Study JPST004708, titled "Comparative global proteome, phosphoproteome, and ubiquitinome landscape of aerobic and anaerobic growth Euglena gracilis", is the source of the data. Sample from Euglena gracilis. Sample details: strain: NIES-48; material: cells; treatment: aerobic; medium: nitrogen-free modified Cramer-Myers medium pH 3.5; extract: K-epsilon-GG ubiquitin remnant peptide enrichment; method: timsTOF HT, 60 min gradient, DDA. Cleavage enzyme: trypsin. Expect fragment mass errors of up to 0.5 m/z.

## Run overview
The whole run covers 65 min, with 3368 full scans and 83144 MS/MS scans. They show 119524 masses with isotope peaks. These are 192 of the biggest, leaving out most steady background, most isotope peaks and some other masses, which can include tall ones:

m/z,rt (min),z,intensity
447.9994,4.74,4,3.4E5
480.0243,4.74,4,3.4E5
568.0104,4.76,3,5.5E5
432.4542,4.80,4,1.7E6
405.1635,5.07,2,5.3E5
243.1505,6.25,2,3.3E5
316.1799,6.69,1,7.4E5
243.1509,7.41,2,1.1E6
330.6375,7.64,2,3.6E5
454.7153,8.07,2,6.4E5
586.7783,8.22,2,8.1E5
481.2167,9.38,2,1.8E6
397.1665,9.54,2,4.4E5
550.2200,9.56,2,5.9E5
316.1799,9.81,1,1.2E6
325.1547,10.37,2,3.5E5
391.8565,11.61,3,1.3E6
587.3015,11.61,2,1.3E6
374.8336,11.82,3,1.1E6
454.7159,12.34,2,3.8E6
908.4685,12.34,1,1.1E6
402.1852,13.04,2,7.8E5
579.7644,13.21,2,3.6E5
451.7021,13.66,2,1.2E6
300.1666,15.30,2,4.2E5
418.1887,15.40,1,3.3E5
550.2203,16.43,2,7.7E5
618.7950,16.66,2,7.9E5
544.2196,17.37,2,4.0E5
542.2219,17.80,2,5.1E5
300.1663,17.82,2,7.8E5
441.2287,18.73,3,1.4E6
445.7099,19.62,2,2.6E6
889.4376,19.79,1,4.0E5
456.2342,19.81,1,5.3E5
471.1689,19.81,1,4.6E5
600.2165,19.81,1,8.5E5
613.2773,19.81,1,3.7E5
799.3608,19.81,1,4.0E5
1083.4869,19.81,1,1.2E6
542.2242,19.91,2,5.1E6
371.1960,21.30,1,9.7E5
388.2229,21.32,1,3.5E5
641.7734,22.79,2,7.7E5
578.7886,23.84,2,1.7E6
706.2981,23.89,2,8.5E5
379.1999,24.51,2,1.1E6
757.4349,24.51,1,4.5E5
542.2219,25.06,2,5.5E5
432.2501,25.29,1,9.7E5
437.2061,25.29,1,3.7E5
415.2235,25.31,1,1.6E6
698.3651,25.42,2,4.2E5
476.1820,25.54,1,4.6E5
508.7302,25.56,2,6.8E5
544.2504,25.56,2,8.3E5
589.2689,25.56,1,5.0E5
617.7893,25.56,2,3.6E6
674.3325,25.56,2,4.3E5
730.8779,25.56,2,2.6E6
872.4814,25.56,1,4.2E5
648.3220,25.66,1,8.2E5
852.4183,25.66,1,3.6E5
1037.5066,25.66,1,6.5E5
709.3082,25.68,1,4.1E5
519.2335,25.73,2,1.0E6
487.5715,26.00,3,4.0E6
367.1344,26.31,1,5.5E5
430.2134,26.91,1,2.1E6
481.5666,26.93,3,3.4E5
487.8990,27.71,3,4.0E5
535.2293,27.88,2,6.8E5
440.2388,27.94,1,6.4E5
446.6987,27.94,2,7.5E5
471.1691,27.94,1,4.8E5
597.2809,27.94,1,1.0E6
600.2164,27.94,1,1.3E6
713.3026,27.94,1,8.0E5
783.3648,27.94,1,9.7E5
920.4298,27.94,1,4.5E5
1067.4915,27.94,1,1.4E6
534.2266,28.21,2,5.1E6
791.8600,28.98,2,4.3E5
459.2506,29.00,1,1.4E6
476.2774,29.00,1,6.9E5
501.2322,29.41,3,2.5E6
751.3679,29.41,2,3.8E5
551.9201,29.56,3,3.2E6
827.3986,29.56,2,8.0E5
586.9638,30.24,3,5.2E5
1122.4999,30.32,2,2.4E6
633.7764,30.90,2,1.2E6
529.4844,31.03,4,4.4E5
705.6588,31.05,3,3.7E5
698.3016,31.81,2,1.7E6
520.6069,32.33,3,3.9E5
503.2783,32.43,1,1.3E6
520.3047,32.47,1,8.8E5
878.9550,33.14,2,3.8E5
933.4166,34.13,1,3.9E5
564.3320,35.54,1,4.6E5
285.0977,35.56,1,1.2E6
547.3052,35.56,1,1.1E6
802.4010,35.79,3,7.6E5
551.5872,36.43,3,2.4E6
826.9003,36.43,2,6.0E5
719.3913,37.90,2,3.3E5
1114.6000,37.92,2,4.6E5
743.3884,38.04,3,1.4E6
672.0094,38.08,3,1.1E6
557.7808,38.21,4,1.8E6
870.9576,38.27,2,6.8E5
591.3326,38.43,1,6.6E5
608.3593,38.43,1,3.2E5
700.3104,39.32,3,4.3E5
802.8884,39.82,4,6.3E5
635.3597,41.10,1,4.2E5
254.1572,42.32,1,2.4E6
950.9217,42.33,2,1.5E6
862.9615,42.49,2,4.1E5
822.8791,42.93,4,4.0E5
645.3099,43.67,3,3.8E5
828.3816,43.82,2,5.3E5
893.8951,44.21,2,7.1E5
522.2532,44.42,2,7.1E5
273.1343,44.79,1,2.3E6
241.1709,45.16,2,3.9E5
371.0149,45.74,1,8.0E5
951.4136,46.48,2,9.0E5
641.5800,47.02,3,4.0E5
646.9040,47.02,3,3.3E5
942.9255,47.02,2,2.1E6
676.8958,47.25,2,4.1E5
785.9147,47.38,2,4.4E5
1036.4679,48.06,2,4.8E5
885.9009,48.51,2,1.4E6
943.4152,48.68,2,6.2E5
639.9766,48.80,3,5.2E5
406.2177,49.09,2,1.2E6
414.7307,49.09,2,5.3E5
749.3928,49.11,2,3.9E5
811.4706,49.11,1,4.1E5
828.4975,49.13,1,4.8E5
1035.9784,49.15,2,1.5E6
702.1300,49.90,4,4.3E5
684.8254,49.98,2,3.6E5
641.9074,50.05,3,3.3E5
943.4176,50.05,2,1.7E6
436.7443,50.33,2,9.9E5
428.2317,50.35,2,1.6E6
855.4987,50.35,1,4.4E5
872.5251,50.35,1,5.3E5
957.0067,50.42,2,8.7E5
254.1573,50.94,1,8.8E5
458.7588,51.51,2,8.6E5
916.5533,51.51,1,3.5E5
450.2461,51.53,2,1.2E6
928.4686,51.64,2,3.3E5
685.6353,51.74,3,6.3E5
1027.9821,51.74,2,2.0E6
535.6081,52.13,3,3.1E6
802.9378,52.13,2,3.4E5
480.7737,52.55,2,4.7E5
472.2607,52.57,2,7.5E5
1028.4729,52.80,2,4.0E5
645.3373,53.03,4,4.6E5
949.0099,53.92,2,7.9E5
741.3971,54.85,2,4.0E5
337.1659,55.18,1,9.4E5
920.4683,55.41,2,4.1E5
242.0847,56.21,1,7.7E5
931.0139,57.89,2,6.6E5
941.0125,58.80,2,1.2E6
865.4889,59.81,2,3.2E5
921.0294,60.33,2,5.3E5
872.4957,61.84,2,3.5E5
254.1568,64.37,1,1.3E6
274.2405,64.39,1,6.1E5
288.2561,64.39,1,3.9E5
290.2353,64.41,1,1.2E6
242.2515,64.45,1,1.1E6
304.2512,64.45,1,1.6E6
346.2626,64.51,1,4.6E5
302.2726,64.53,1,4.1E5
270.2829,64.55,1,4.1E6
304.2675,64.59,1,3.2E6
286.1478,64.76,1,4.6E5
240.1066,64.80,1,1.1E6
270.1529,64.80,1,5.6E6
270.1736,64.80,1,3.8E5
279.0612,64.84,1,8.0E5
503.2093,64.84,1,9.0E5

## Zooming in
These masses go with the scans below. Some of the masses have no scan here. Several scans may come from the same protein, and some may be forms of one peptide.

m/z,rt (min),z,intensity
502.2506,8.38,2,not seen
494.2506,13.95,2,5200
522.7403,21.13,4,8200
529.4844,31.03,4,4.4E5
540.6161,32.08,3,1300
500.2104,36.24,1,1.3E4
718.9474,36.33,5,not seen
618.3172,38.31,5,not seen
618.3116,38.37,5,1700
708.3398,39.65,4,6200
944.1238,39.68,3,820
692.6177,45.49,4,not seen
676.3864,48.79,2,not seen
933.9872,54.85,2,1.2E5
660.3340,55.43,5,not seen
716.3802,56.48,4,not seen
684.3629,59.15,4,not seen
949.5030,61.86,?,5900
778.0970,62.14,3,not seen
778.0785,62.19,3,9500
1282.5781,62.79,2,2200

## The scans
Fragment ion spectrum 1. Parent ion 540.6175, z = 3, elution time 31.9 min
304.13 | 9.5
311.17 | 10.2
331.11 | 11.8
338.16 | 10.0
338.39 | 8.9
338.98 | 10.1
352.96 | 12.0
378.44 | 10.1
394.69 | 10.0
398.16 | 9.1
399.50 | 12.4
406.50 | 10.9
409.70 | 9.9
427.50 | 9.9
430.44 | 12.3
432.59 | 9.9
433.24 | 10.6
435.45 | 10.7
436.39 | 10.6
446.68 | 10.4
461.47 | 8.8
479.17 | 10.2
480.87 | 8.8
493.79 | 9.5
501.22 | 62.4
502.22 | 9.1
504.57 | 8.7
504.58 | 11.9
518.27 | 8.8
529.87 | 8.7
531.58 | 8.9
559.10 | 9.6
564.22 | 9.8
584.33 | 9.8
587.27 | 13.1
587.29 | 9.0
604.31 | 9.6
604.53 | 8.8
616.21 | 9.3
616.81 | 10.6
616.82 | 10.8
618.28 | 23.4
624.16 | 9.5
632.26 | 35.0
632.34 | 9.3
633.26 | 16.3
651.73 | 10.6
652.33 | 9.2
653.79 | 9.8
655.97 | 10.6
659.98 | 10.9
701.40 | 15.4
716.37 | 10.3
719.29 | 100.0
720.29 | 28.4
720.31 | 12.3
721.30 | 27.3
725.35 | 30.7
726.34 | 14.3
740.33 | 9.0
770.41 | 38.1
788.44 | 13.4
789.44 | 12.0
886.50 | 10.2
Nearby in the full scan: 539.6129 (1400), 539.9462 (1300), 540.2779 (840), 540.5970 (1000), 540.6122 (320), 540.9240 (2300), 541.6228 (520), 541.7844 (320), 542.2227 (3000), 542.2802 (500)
Assigned peaks: y2 +YR (338.16), y3 +Y (501.22), y4 +M (632.26), y5 +S (719.29), y10++ (618.28), y12++ +TI (725.35), b7 (701.40), b8 +S (788.44), b8++ (394.69), b8-H2O (770.41), y3 iso1 (502.22), y5 iso1 (720.29)
Leading candidate: GITIKSTSISMYYR (0.99)
Source protein: Elongation factor 2 (EF2, Q9M655, Euglena gracilis)

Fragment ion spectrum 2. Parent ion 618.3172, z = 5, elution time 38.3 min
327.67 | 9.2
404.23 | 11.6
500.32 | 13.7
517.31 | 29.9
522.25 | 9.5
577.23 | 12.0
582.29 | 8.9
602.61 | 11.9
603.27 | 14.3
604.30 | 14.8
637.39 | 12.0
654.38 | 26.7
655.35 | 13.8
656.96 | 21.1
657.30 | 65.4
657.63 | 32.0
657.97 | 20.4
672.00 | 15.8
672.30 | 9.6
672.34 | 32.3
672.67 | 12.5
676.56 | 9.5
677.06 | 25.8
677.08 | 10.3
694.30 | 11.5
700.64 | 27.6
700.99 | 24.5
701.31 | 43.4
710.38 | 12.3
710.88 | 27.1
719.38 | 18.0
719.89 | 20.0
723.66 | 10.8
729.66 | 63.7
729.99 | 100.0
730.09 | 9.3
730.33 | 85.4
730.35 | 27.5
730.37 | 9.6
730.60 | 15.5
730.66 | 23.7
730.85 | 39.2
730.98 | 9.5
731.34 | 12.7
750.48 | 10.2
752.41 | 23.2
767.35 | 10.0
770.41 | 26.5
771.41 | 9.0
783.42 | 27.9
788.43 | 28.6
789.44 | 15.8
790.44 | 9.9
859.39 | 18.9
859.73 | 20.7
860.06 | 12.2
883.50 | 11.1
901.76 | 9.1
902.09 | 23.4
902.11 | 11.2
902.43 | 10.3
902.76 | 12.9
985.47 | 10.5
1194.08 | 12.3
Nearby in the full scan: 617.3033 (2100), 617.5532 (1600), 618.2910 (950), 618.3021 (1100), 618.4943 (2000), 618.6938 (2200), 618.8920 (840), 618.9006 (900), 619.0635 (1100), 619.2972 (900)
Assigned peaks: y3 +KTR (404.23), y4 +L (517.31), y5 +H (654.38), y5++ (327.67), y6 +E (783.42), y15++ (985.47), y15+++ (657.30), y17+++ +SM (729.99), y19++ +SI (1194.08), b7 (701.31), b8 +S (788.43), y4-NH3 (500.32), y5-NH3 (637.39), b6-H2O (582.29), b8-H2O (770.41), b9-H2O (883.50), y5 iso1 (655.35), b8 iso1 (789.44)
Leading candidate: GITIKSTSISMYYRVSEEC(+57.02)VEHLKTR (0.99)
Source protein: Elongation factor 2 (EF2, Q9M655, Euglena gracilis)

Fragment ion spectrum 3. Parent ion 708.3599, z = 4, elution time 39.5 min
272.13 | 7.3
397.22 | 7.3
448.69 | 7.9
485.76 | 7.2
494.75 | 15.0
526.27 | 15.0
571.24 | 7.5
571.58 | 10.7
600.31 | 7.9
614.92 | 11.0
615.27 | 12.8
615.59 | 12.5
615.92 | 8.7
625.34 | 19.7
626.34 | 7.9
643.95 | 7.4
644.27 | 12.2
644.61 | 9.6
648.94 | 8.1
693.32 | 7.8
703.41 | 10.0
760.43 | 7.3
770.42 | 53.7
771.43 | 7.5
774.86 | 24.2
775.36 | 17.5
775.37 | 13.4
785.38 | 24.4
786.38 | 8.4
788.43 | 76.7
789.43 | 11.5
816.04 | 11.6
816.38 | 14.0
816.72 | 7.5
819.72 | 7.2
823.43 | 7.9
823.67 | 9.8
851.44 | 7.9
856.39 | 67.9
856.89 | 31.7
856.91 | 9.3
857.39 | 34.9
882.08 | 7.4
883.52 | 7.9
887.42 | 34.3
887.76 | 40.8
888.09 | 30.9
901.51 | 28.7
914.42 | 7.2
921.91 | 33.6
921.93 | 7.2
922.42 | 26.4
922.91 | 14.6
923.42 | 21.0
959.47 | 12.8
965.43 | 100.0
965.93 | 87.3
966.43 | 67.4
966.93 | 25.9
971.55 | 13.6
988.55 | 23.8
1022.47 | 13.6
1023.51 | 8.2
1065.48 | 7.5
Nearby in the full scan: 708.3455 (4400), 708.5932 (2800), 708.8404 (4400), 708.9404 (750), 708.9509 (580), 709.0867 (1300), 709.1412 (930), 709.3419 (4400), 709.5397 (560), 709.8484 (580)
Relative to scan 2, this peptide measures about 257.14 Da lighter. Recurring here: that scan's b8. Shifted by that mass, divided by the ion's charge: that scan's y5 to 397.22 (y3 here), y6 to 526.27 (y4 here), y15+++ to 571.58 (y13+++ here), y17+++ to 644.27 (y15+++ here), y19++ to 1065.48 (y17++ here).
Assigned peaks: y3 +HLK (397.22), y4 +E (526.27), y5 +V (625.34), y6 +C(+57.02) (785.38), y7 +E (914.42), y11++ (693.32), y12++ +Y (774.86), y13++ +Y (856.39), y13+++ (571.58), y14++ +M (921.91), y15++ +S (965.43), y15+++ (644.27), y16++ +I (1022.47), y17++ +S (1065.48), y20+++ +KST (816.38), y22+++ +TI (887.76), b3 +GIT (272.13), b6 +IKS (600.31), b8 +TS (788.43), b9 +I (901.51), b10 +S (988.55), b10++ (494.75), b17++ (959.47), b8-H2O (770.42), b9-H2O (883.52), b10-NH3 (971.55), a8 (760.43), y10++ or y14+++ (615.27), y5 iso1 (626.34), y6 iso1 (786.38), b8 iso1 (789.43)
Leading candidate: GITIKSTSISMYYRVSEEC(+57.02)VEHLK (0.99)
Source protein: Elongation factor 2 (EF2, Q9M655, Euglena gracilis)

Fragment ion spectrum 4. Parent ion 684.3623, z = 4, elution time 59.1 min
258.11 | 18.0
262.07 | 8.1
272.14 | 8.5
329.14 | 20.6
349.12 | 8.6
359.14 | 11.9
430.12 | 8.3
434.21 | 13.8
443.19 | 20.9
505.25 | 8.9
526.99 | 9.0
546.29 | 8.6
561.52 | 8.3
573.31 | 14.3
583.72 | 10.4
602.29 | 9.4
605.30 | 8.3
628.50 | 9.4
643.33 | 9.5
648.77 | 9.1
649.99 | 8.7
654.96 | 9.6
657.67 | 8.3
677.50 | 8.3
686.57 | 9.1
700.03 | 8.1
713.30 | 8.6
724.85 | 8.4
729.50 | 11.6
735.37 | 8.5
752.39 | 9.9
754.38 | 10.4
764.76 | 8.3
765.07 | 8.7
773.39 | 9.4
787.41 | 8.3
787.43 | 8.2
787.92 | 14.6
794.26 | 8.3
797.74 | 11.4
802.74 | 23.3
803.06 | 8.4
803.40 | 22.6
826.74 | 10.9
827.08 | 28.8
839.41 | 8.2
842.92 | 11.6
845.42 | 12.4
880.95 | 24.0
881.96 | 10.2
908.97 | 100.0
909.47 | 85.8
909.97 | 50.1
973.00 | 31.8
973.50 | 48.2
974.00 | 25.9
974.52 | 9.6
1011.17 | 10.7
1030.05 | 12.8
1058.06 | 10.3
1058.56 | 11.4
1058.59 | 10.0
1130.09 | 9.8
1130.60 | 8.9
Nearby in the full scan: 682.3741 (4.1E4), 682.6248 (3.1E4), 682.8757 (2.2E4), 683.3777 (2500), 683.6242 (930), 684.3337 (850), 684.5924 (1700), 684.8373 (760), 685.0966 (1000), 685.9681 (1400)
Assigned peaks: y13++ (787.41), y15++ +GW (908.97), y16++ +Q (973.50), y18++ +GL (1058.06), y20++ +GS (1130.09), b3 +GTV (258.11), b4 +A (329.14), b8 (677.50), b16++ (797.74), b7-H2O (602.29)
Leading candidate: GTVAFGSGLQGWAFTLVRFARMYAK (0.90)
Source protein: Elongation factor 2 (EF2, Q9M655, Euglena gracilis)

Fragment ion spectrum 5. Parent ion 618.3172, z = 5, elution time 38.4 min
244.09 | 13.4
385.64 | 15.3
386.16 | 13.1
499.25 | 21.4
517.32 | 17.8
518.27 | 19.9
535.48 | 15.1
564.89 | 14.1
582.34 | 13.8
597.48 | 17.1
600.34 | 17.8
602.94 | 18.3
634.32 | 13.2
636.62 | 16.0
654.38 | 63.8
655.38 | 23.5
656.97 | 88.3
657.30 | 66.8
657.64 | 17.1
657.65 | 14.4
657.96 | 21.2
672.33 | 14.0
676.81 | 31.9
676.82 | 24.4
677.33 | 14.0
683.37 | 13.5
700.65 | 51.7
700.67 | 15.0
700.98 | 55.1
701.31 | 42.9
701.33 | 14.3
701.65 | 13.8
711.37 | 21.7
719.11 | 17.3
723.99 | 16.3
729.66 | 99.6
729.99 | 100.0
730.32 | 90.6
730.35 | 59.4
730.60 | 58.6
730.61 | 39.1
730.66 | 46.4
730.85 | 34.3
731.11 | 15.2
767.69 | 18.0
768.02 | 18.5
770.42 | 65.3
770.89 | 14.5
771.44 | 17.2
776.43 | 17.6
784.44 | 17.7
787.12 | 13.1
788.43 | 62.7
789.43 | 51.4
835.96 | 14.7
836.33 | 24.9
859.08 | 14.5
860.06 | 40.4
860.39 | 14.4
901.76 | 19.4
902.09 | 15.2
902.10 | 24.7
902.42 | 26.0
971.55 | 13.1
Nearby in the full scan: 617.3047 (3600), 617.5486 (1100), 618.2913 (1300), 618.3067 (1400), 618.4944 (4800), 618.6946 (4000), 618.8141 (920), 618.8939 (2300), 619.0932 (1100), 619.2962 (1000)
The same precursor as scan 2 and at about the same time. The peaks in common include scan 2's b7, b8, y4, y5, y15+++ and y17+++.
Assigned peaks: y4 (517.32), y5 +H (654.38), y15+++ (656.97), y16+++ +M (700.98), y17+++ +S (729.99), b6 (600.34), b7 +T (701.31), b8 +S (788.43), y4-H2O (499.25), b6-H2O (582.34), b7-H2O (683.37), b8-H2O (770.42), a3 (244.09), y5 iso1 (655.38)
Leading candidate: GITIKSTSISMYYRVSEEC(+57.02)VEHLKTR (0.90)
Source protein: Elongation factor 2 (EF2, Q9M655, Euglena gracilis)

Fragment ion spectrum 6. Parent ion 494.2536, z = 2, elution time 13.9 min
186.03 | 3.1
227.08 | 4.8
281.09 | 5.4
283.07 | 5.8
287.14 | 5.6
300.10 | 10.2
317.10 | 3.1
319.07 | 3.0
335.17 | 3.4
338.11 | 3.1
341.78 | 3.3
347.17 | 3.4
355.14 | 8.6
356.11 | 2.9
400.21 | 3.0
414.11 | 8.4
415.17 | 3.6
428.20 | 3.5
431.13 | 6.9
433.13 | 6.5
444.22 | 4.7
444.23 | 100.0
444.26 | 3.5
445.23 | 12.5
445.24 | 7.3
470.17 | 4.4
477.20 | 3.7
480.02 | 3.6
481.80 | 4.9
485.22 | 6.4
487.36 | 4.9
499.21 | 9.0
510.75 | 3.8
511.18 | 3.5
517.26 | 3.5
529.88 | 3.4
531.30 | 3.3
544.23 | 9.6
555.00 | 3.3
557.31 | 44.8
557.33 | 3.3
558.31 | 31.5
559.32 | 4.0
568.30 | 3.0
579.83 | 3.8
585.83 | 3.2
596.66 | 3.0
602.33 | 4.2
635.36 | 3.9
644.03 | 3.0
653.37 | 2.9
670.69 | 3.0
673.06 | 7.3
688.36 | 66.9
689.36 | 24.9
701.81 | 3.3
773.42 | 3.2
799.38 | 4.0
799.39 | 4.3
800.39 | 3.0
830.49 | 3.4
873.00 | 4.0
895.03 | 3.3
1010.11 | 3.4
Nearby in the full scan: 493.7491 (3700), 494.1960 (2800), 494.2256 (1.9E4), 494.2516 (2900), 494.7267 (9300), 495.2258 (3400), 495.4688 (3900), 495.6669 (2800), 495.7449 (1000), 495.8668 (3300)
Assigned peaks: y3 +TAR (347.17), y4 +P (444.23), y5 +I (557.31), y6 +M (688.36), b4 (300.10), b5 +M (431.13), b6 +I (544.23), y7-NH3 (799.39), b4-NH3 (283.07), b5-NH3 (414.11), y6 iso1 (689.36)
Leading candidate: GGGQMIPTAR (0.99)
Source protein: Elongation factor 2 (EF2, Q9M655, Euglena gracilis)

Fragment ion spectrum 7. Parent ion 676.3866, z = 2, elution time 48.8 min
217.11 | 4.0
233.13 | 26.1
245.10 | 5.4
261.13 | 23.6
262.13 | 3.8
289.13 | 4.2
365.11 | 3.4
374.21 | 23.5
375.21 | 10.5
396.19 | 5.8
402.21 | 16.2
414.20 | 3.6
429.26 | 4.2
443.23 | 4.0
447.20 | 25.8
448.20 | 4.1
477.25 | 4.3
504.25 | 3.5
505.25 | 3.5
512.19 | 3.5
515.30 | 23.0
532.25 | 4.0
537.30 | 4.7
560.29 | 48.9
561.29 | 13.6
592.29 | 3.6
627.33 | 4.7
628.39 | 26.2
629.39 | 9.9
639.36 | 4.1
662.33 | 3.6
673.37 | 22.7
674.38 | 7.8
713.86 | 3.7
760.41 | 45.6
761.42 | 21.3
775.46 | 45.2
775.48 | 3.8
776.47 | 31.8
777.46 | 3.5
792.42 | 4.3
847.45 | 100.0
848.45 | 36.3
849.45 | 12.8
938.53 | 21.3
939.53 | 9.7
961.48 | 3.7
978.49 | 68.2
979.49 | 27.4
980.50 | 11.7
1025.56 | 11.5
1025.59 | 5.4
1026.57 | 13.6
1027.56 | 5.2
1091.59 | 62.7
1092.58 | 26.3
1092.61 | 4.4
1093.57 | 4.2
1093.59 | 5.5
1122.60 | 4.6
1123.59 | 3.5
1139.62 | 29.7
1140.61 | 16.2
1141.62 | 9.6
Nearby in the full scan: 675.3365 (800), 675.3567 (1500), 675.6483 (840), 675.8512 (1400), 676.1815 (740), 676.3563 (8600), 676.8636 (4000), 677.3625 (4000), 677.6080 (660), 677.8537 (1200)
Assigned peaks: y2 +NR (289.13), y3 +L (402.21), y4 +L (515.30), y5 +I (628.39), y6 +F (775.46), y7 +Y (938.53), y8 +S (1025.56), y9 +N (1139.62), b4 (414.20), y9-NH3 (1122.60), b4-H2O (396.19), b5-NH3 (560.29), b5-NH3 iso1 (561.29), y5 iso1 (629.39), y7 iso1 (939.53), y9-NH3 iso1 (1123.59), y9 iso1 (1140.61)
Leading candidate: VLNSYFILLNR (0.99)
Source protein: DNA-directed RNA polymerase subunit beta' (rpoC1, P23580, Euglena gracilis)

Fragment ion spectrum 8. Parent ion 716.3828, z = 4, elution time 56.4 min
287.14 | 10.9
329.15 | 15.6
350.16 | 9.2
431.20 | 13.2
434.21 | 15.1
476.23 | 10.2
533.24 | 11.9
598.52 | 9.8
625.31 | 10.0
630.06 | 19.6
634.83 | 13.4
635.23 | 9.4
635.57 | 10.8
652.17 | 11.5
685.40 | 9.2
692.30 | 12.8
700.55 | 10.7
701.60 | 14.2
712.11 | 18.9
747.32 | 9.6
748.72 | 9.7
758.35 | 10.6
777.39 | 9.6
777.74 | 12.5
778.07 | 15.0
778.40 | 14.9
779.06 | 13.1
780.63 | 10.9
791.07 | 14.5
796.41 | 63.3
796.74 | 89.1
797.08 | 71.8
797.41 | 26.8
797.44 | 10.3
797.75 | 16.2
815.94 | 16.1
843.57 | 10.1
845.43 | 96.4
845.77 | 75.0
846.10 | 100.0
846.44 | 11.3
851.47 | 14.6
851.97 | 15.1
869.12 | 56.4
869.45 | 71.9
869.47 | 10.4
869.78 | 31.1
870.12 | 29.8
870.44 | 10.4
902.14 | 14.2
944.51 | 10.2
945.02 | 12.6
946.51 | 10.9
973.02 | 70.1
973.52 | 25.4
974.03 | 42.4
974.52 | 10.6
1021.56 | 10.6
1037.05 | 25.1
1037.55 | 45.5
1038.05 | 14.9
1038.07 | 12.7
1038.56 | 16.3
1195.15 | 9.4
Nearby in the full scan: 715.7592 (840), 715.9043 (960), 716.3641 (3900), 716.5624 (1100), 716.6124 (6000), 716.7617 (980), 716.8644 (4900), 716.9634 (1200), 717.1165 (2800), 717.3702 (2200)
Compared with scan 4, this peptide measures about 128.08 Da heavier. Recurring here: that scan's b4. Shifted by that mass, divided by the ion's charge: that scan's y15++ to 973.02 (y16++ here), y16++ to 1037.55 (y17++ here).
Assigned peaks: y6 (796.41), y10++ (635.57), y13++ +FTL (815.94), y14++ +A (851.97), y15++ +W (945.02), y16++ +G (973.02), y17++ +Q (1037.55), y19+++ +GL (748.72), y20+++ +S (777.74), y22+++ +FG (845.43), y23+++ +A (869.45), b4 (329.15), b5 +F (476.23), b6 +G (533.24), y6-H2O (778.40), parent-H2O++++ (712.11)
Leading candidate: GTVAFGSGLQGWAFTLVRFARMYAKK (0.99)
Source protein: Elongation factor 2 (EF2, Q9M655, Euglena gracilis)

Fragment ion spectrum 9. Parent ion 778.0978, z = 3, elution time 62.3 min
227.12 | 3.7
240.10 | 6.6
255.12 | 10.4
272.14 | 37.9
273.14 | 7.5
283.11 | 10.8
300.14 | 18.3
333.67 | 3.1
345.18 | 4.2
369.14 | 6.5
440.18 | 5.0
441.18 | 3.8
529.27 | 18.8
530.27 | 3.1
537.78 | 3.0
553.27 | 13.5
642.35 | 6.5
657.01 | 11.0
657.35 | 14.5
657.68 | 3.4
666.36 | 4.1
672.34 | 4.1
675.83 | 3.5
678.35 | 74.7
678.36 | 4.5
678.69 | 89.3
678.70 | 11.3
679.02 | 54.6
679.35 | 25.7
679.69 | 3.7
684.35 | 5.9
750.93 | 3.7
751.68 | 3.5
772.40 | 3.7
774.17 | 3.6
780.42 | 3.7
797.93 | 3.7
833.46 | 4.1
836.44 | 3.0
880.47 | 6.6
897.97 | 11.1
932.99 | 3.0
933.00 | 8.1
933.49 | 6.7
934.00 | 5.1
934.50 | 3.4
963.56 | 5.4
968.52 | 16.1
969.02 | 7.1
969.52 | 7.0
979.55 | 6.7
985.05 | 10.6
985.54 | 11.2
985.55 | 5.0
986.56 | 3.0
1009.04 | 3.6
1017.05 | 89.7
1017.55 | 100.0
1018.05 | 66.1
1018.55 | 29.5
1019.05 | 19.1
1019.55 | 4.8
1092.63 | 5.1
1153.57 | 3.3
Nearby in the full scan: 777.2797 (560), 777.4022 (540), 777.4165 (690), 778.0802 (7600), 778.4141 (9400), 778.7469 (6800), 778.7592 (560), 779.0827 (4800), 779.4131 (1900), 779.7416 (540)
Assigned peaks: y3 +PTK (345.18), y5 +PS (529.27), y6 +L (642.35), y8 +TH (880.47), y9 +V (979.55), y10 +I (1092.63), y12++ +QM(+15.99) (684.35), y16++ (897.97), y17++ +A (933.00), y18++ +A (968.52), y19++ +P (1017.55), y19+++ (678.69), b2 +WL (300.14), b18-H2O++ (985.54), a2 (272.14), a3 (369.14), y5 iso1 (530.27)
Leading candidate: WLPAAEALLQM(+15.99)IVTHLPSPTK (0.99)
Source protein: Elongation factor 2 (EF2, Q9M655, Euglena gracilis)

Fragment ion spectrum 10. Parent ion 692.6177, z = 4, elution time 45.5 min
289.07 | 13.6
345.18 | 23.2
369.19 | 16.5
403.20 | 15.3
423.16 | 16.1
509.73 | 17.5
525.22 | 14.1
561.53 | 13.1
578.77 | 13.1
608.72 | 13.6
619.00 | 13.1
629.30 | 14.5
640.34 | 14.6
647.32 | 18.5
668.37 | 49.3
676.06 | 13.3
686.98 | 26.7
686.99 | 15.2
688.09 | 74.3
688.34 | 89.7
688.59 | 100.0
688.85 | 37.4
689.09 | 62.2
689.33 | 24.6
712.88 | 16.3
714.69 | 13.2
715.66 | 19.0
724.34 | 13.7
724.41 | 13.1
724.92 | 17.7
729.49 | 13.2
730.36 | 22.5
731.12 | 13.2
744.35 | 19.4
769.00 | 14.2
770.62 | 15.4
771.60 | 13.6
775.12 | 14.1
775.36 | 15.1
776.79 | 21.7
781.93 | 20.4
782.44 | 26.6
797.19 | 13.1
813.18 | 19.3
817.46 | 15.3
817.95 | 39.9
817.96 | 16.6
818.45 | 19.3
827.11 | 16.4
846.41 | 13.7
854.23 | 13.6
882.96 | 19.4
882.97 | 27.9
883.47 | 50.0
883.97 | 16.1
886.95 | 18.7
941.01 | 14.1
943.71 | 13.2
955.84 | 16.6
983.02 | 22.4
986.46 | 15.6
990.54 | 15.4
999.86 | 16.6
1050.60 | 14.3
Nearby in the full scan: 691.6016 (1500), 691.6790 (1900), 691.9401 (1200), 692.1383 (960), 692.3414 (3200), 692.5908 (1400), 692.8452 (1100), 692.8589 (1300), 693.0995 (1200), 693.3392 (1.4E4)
Assigned peaks: y3 +PTK (345.18), y7 (775.36), y9 +FK (1050.60), y12++ +GVK (668.37), y13++ +I (724.34), y14++ +D (781.93), y15++ +A (817.95), y16++ +M (883.47), y18++ +SL (983.02), b2 +QC(+57.02) (289.07), b9-NH3 (986.46), parent-H2O++++ (688.34)
Leading candidate: QC(+57.02)SEKVASLMADIGVKFKYGPLPTK (0.99)
Source protein: thioredoxin-disulfide reductase (NADPH) (ntr2, W8VZ54, Euglena gracilis)

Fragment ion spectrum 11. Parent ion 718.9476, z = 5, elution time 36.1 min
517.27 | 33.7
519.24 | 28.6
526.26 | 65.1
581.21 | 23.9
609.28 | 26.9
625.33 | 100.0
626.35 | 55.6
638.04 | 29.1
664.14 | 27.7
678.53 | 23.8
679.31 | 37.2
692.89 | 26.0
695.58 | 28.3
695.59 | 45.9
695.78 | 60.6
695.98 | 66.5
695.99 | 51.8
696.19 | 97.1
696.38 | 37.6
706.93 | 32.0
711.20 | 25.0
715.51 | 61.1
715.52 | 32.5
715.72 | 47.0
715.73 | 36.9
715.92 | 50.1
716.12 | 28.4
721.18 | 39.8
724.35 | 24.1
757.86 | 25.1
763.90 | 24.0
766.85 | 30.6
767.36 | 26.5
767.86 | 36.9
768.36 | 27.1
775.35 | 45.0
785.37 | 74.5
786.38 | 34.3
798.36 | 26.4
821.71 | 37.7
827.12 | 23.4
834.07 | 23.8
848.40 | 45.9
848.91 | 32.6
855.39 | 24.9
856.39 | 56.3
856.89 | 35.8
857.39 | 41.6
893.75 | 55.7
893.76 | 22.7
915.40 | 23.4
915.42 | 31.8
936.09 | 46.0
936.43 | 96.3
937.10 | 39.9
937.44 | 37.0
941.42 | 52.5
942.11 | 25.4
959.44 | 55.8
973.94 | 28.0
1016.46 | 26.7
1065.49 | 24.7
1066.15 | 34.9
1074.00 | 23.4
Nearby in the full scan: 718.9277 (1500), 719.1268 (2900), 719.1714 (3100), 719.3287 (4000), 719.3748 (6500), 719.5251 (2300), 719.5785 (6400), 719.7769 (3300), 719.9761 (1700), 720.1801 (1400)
Against scan 3, the neutral mass is about 760.29 Da heavier. Shared peaks include that scan's y4, y5 and y6.
Assigned peaks: y4 (526.26), y5 +V (625.33), y6 +C(+57.02) (785.37), y15++ (973.94), y17++ +SI (1074.00), y17+++ (716.12), b8 (915.42), b9 +T (1016.46), y6-NH3 (768.36), y6-H2O or b14++ (767.36), parent-H2O^5 (715.51), y6 iso1 (786.38)
Leading candidate: SDEQERGITIKSTSISM(+15.99)YYRVSEEC(+57.02)VEHLK (0.90)
Source protein: Elongation factor 2 (EF2, Q9M655, Euglena gracilis)

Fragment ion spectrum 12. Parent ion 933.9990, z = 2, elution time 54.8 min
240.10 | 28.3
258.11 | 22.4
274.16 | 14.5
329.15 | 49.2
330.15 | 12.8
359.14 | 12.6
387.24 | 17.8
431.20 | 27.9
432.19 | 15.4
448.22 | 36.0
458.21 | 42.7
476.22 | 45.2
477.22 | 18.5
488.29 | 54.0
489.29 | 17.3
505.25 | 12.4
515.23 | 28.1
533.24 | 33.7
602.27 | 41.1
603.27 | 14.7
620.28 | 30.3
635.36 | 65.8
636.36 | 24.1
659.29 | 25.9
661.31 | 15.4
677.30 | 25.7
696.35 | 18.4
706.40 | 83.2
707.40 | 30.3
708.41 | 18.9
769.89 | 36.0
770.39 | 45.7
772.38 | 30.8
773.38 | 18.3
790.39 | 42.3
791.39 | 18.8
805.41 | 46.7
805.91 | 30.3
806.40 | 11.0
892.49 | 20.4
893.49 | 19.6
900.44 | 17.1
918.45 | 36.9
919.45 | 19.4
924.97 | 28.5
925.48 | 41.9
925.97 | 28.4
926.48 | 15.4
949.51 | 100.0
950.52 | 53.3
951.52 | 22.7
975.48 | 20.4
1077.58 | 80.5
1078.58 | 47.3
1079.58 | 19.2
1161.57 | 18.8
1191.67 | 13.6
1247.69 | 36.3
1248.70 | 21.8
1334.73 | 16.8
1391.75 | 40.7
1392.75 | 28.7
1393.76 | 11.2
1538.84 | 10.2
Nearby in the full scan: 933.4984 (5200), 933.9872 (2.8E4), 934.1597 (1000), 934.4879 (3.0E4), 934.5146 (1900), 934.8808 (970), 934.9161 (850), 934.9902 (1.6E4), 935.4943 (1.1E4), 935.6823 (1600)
Relative to scan 4, this peptide measures about 867.44 Da lighter. The peaks in common include scan 4's b3, b4 and b8. Shifted by that mass, divided by the ion's charge: scan 4's y20++ to 696.35 (y13++ here).
Assigned peaks: y2 +VR (274.16), y3 +L (387.24), y4 +T (488.29), y5 +F (635.36), y6 +A (706.40), y7 +W (892.49), y8 +G (949.51), y9 +Q (1077.58), y11 +GL (1247.69), y12 +S (1334.73), y13 +G (1391.75), y13++ (696.35), y14 +F (1538.84), y14++ (770.39), y15++ +A (805.41), b3 +GTV (258.11), b4 +A (329.15), b5 +F (476.22), b6 +G (533.24), b7 +S (620.28), b8 +G (677.30), b9 +L (790.39), b10 +Q (918.45), b11 +G (975.48), b12 +W (1161.57), b3-H2O (240.10), b5-H2O (458.21), b6-H2O (515.23), b7-H2O (602.27), b8-H2O (659.29), b9-H2O (772.38), b10-H2O (900.44), a5 (448.22), a6 (505.25), parent-H2O++ (924.97), b5 iso1 (477.22), y4 iso1 (489.29), b7-H2O iso1 (603.27), y5 iso1 (636.36), y6 iso1 (707.40), b9-H2O iso1 (773.38), b9 iso1 (791.39), b10 iso1 (919.45), y8 iso1 (950.52), y9 iso1 (1078.58), y11 iso1 (1248.70), y13 iso1 (1392.75)
Leading candidate: GTVAFGSGLQGWAFTLVR (0.99)
Source protein: Elongation factor 2 (EF2, Q9M655, Euglena gracilis)

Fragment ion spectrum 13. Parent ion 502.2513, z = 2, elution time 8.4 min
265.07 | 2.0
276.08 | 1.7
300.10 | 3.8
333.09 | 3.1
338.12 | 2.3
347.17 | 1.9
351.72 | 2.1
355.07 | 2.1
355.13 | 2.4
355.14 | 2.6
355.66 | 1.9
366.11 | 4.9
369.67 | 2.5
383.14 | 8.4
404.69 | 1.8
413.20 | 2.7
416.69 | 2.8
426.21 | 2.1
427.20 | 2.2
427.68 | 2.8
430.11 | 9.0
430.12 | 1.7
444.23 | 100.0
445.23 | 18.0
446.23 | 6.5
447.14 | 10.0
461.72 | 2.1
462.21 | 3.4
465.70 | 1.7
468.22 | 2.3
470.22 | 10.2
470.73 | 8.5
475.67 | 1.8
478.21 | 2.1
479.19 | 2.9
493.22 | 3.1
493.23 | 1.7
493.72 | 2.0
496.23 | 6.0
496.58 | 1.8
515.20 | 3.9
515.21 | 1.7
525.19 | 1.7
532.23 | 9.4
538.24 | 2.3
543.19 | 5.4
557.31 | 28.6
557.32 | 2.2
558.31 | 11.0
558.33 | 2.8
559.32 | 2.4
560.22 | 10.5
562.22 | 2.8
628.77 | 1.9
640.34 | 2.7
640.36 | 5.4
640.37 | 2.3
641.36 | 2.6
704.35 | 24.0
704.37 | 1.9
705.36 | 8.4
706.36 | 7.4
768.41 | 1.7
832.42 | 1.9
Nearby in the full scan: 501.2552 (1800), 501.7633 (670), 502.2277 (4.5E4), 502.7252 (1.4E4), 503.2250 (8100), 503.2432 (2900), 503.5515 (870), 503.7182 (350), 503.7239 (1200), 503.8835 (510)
Compared with scan 6, the neutral mass is about 16.00 Da heavier. Shared peaks include that scan's b4, y3, y4 and y5. Shifted by that mass: that scan's b5 to 447.14, b6 to 560.22, y6 to 704.35.
Assigned peaks: y3 +TAR (347.17), y4 +P (444.23), y5 +I (557.31), y6 +M(+15.99) (704.35), b4 (300.10), b5 +M(+15.99) (447.14), b6 +I (560.22), y4-H2O (426.21), y4-NH3 (427.20), b5-NH3 (430.11), b6-NH3 (543.19), b7-NH3 (640.34), a6 (532.23)
Leading candidate: GGGQM(+15.99)IPTAR (0.99)
Source protein: Elongation factor 2 (EF2, Q9M655, Euglena gracilis)

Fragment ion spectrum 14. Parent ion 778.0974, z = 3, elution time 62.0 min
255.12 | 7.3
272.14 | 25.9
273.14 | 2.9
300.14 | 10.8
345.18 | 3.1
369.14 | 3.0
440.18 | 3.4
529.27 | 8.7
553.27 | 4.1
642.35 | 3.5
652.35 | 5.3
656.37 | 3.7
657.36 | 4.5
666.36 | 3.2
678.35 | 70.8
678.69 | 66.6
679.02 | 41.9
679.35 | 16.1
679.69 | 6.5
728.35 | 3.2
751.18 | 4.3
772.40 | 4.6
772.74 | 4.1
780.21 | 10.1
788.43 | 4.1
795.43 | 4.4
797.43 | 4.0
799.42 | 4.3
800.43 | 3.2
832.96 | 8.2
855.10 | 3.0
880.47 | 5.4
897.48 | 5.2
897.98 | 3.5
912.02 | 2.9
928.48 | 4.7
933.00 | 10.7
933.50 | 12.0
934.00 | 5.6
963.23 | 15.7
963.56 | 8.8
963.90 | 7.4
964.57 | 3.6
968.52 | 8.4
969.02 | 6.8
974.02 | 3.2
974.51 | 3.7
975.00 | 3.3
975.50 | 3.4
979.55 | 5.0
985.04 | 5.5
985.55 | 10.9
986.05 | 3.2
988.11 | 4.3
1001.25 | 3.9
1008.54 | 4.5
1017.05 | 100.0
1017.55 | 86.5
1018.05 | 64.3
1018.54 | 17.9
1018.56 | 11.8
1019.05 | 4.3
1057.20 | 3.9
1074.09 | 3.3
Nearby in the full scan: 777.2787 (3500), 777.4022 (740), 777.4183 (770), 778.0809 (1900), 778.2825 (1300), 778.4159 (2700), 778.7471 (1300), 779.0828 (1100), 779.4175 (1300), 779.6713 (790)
Same precursor as scan 9 and at about the same time. Shared peaks include that scan's y5, y6, y8, y9, y16++, y17++, y18++ and y19+++.
Assigned peaks: y3 +PTK (345.18), y5 +PS (529.27), y6 +L (642.35), y8 +TH (880.47), y9 +V (979.55), y14++ (797.43), y15++ +A (832.96), y16++ +E (897.48), y17++ +A (933.50), y18++ +A (968.52), y19++ +P (1017.05), y19+++ (678.35), b2 +WL (300.14), b18-H2O++ (985.55), a2 (272.14), a3 (369.14)
Leading candidate: WLPAAEALLQM(+15.99)IVTHLPSPTK (0.99)
Source protein: Elongation factor 2 (EF2, Q9M655, Euglena gracilis)

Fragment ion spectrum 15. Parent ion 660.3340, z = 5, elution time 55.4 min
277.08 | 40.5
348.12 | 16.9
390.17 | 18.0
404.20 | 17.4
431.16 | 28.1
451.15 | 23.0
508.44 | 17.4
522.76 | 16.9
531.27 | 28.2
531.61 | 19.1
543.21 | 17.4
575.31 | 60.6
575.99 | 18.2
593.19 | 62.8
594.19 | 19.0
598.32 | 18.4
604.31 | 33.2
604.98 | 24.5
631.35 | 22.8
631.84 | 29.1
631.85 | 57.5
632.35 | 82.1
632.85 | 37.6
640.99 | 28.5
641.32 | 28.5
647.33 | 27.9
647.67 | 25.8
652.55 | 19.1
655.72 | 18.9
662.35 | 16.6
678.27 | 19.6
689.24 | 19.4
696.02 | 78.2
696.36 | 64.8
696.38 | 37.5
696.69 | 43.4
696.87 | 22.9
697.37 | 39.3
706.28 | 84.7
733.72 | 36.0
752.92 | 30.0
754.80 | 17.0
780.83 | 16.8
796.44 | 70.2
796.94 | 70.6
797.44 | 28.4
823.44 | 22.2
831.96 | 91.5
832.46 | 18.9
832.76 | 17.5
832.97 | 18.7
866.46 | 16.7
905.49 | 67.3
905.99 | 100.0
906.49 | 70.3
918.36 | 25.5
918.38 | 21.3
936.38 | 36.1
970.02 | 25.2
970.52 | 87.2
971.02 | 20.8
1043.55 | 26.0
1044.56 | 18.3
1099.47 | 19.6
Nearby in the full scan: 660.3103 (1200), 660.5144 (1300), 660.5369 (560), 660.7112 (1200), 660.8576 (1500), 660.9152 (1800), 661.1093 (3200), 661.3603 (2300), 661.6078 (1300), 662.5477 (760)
Assigned peaks: y12++ (631.85), y14++ +LE (752.92), y15++ +S (796.94), y15+++ (531.61), y16++ +A (831.96), y17++ +F (905.99), y17+++ (604.31), y18++ +E (970.52), y18+++ (647.33), y19++ +F (1043.55), y20+++ +L (733.72), b5 (593.19), b6 +I (706.28), b8 +ET (936.38), b9 +Y (1099.47), b6-NH3 (689.24), b8-H2O (918.36), a4 (451.15), a6 (678.27), y11++ or b5-H2O (575.31), y19+++ or y13++ (696.36), b5 iso1 (594.19)
Leading candidate: YGEENIETYLFEFASLELGAAHRSKVPAR (0.90)
Source protein: thioredoxin-disulfide reductase (NADPH) (ntr2, W8VZ54, Euglena gracilis)

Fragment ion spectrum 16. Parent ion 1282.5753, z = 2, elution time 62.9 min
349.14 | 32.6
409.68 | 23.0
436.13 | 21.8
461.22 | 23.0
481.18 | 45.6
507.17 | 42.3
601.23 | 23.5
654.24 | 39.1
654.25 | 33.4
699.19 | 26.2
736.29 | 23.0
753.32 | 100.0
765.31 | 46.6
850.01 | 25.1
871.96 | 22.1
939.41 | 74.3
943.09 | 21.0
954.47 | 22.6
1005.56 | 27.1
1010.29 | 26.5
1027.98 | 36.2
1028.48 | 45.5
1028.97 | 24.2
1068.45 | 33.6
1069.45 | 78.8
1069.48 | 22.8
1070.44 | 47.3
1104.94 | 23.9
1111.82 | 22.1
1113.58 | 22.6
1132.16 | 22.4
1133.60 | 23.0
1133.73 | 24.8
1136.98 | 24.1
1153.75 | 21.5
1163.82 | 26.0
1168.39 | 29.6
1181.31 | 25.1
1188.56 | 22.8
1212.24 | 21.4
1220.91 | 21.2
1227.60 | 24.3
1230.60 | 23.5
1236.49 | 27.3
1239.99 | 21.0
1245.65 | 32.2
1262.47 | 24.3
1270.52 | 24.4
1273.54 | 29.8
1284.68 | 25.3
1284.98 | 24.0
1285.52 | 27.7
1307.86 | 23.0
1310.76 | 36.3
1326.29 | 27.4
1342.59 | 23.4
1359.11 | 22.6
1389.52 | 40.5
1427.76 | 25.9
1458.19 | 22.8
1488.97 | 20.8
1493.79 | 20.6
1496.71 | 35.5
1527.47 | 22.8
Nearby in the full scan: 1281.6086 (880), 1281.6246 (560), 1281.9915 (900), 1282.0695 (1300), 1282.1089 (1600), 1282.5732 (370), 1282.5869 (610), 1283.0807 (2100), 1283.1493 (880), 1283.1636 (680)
Assigned peaks: y3 +SDK (349.14), y7 (765.31), y11 (1285.52), b4 (507.17), b5 +F (654.24), b6 +V (753.32), b7 +W (939.41), b8 +E (1068.45), b6-NH3 (736.29)
Leading candidate: AFC(+57.02)QFVWEPINQMFDAVMSDK as its M+1 isotope (0.30) or AFC(+57.02)QFVWEPIN(+0.98)QMFDAVMSDK (0.10)
Source protein: Elongation factor 2 (EF2, Q9M655, Euglena gracilis), if the peptide is right

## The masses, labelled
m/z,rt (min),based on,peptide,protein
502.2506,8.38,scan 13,GGGQM(+15.99)IPTAR,EF2
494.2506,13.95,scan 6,GGGQMIPTAR,EF2
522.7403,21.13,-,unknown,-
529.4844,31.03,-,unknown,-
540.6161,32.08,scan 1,GITIKSTSISMYYR,EF2
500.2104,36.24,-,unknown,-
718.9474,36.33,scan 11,SDEQERGITIKSTSISM(+15.99)YYRVSEEC(+57.02)VEHLK,EF2
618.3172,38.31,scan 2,GITIKSTSISMYYRVSEEC(+57.02)VEHLKTR,EF2
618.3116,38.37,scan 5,GITIKSTSISMYYRVSEEC(+57.02)VEHLKTR,EF2
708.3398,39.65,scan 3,GITIKSTSISMYYRVSEEC(+57.02)VEHLK,EF2
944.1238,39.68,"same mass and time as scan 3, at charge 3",GITIKSTSISMYYRVSEEC(+57.02)VEHLK,EF2
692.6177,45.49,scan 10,QC(+57.02)SEKVASLMADIGVKFKYGPLPTK,ntr2
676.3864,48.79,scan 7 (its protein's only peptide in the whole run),VLNSYFILLNR,rpoC1 (rests on one peptide)
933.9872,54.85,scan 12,GTVAFGSGLQGWAFTLVR,EF2
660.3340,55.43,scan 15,YGEENIETYLFEFASLELGAAHRSKVPAR,ntr2
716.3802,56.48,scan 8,GTVAFGSGLQGWAFTLVRFARMYAKK,EF2
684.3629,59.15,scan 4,GTVAFGSGLQGWAFTLVRFARMYAK,EF2
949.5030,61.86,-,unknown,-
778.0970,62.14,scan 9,WLPAAEALLQM(+15.99)IVTHLPSPTK,EF2
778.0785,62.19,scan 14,WLPAAEALLQM(+15.99)IVTHLPSPTK,EF2
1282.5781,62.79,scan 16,AFC(+57.02)QFVWEPINQMFDAVMSDK as its M+1 isotope (only a guess),"EF2, if the peptide is right"

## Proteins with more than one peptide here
- Scans 1, 2, 3, 4, 5, 6, 8, 9, 11, 12, 13 and 14: 9 peptides of Elongation factor 2 (EF2, Q9M655, Euglena gracilis). These scans cover residues 32-63, 174-199, 294-314 and 673-682 of its 789 residues. Scan 16 may belong here too.
- Scans 10 and 15: 2 peptides of thioredoxin-disulfide reductase (NADPH) (ntr2, W8VZ54, Euglena gracilis). These scans cover residues 224-248 and 376-404 of its 500 residues.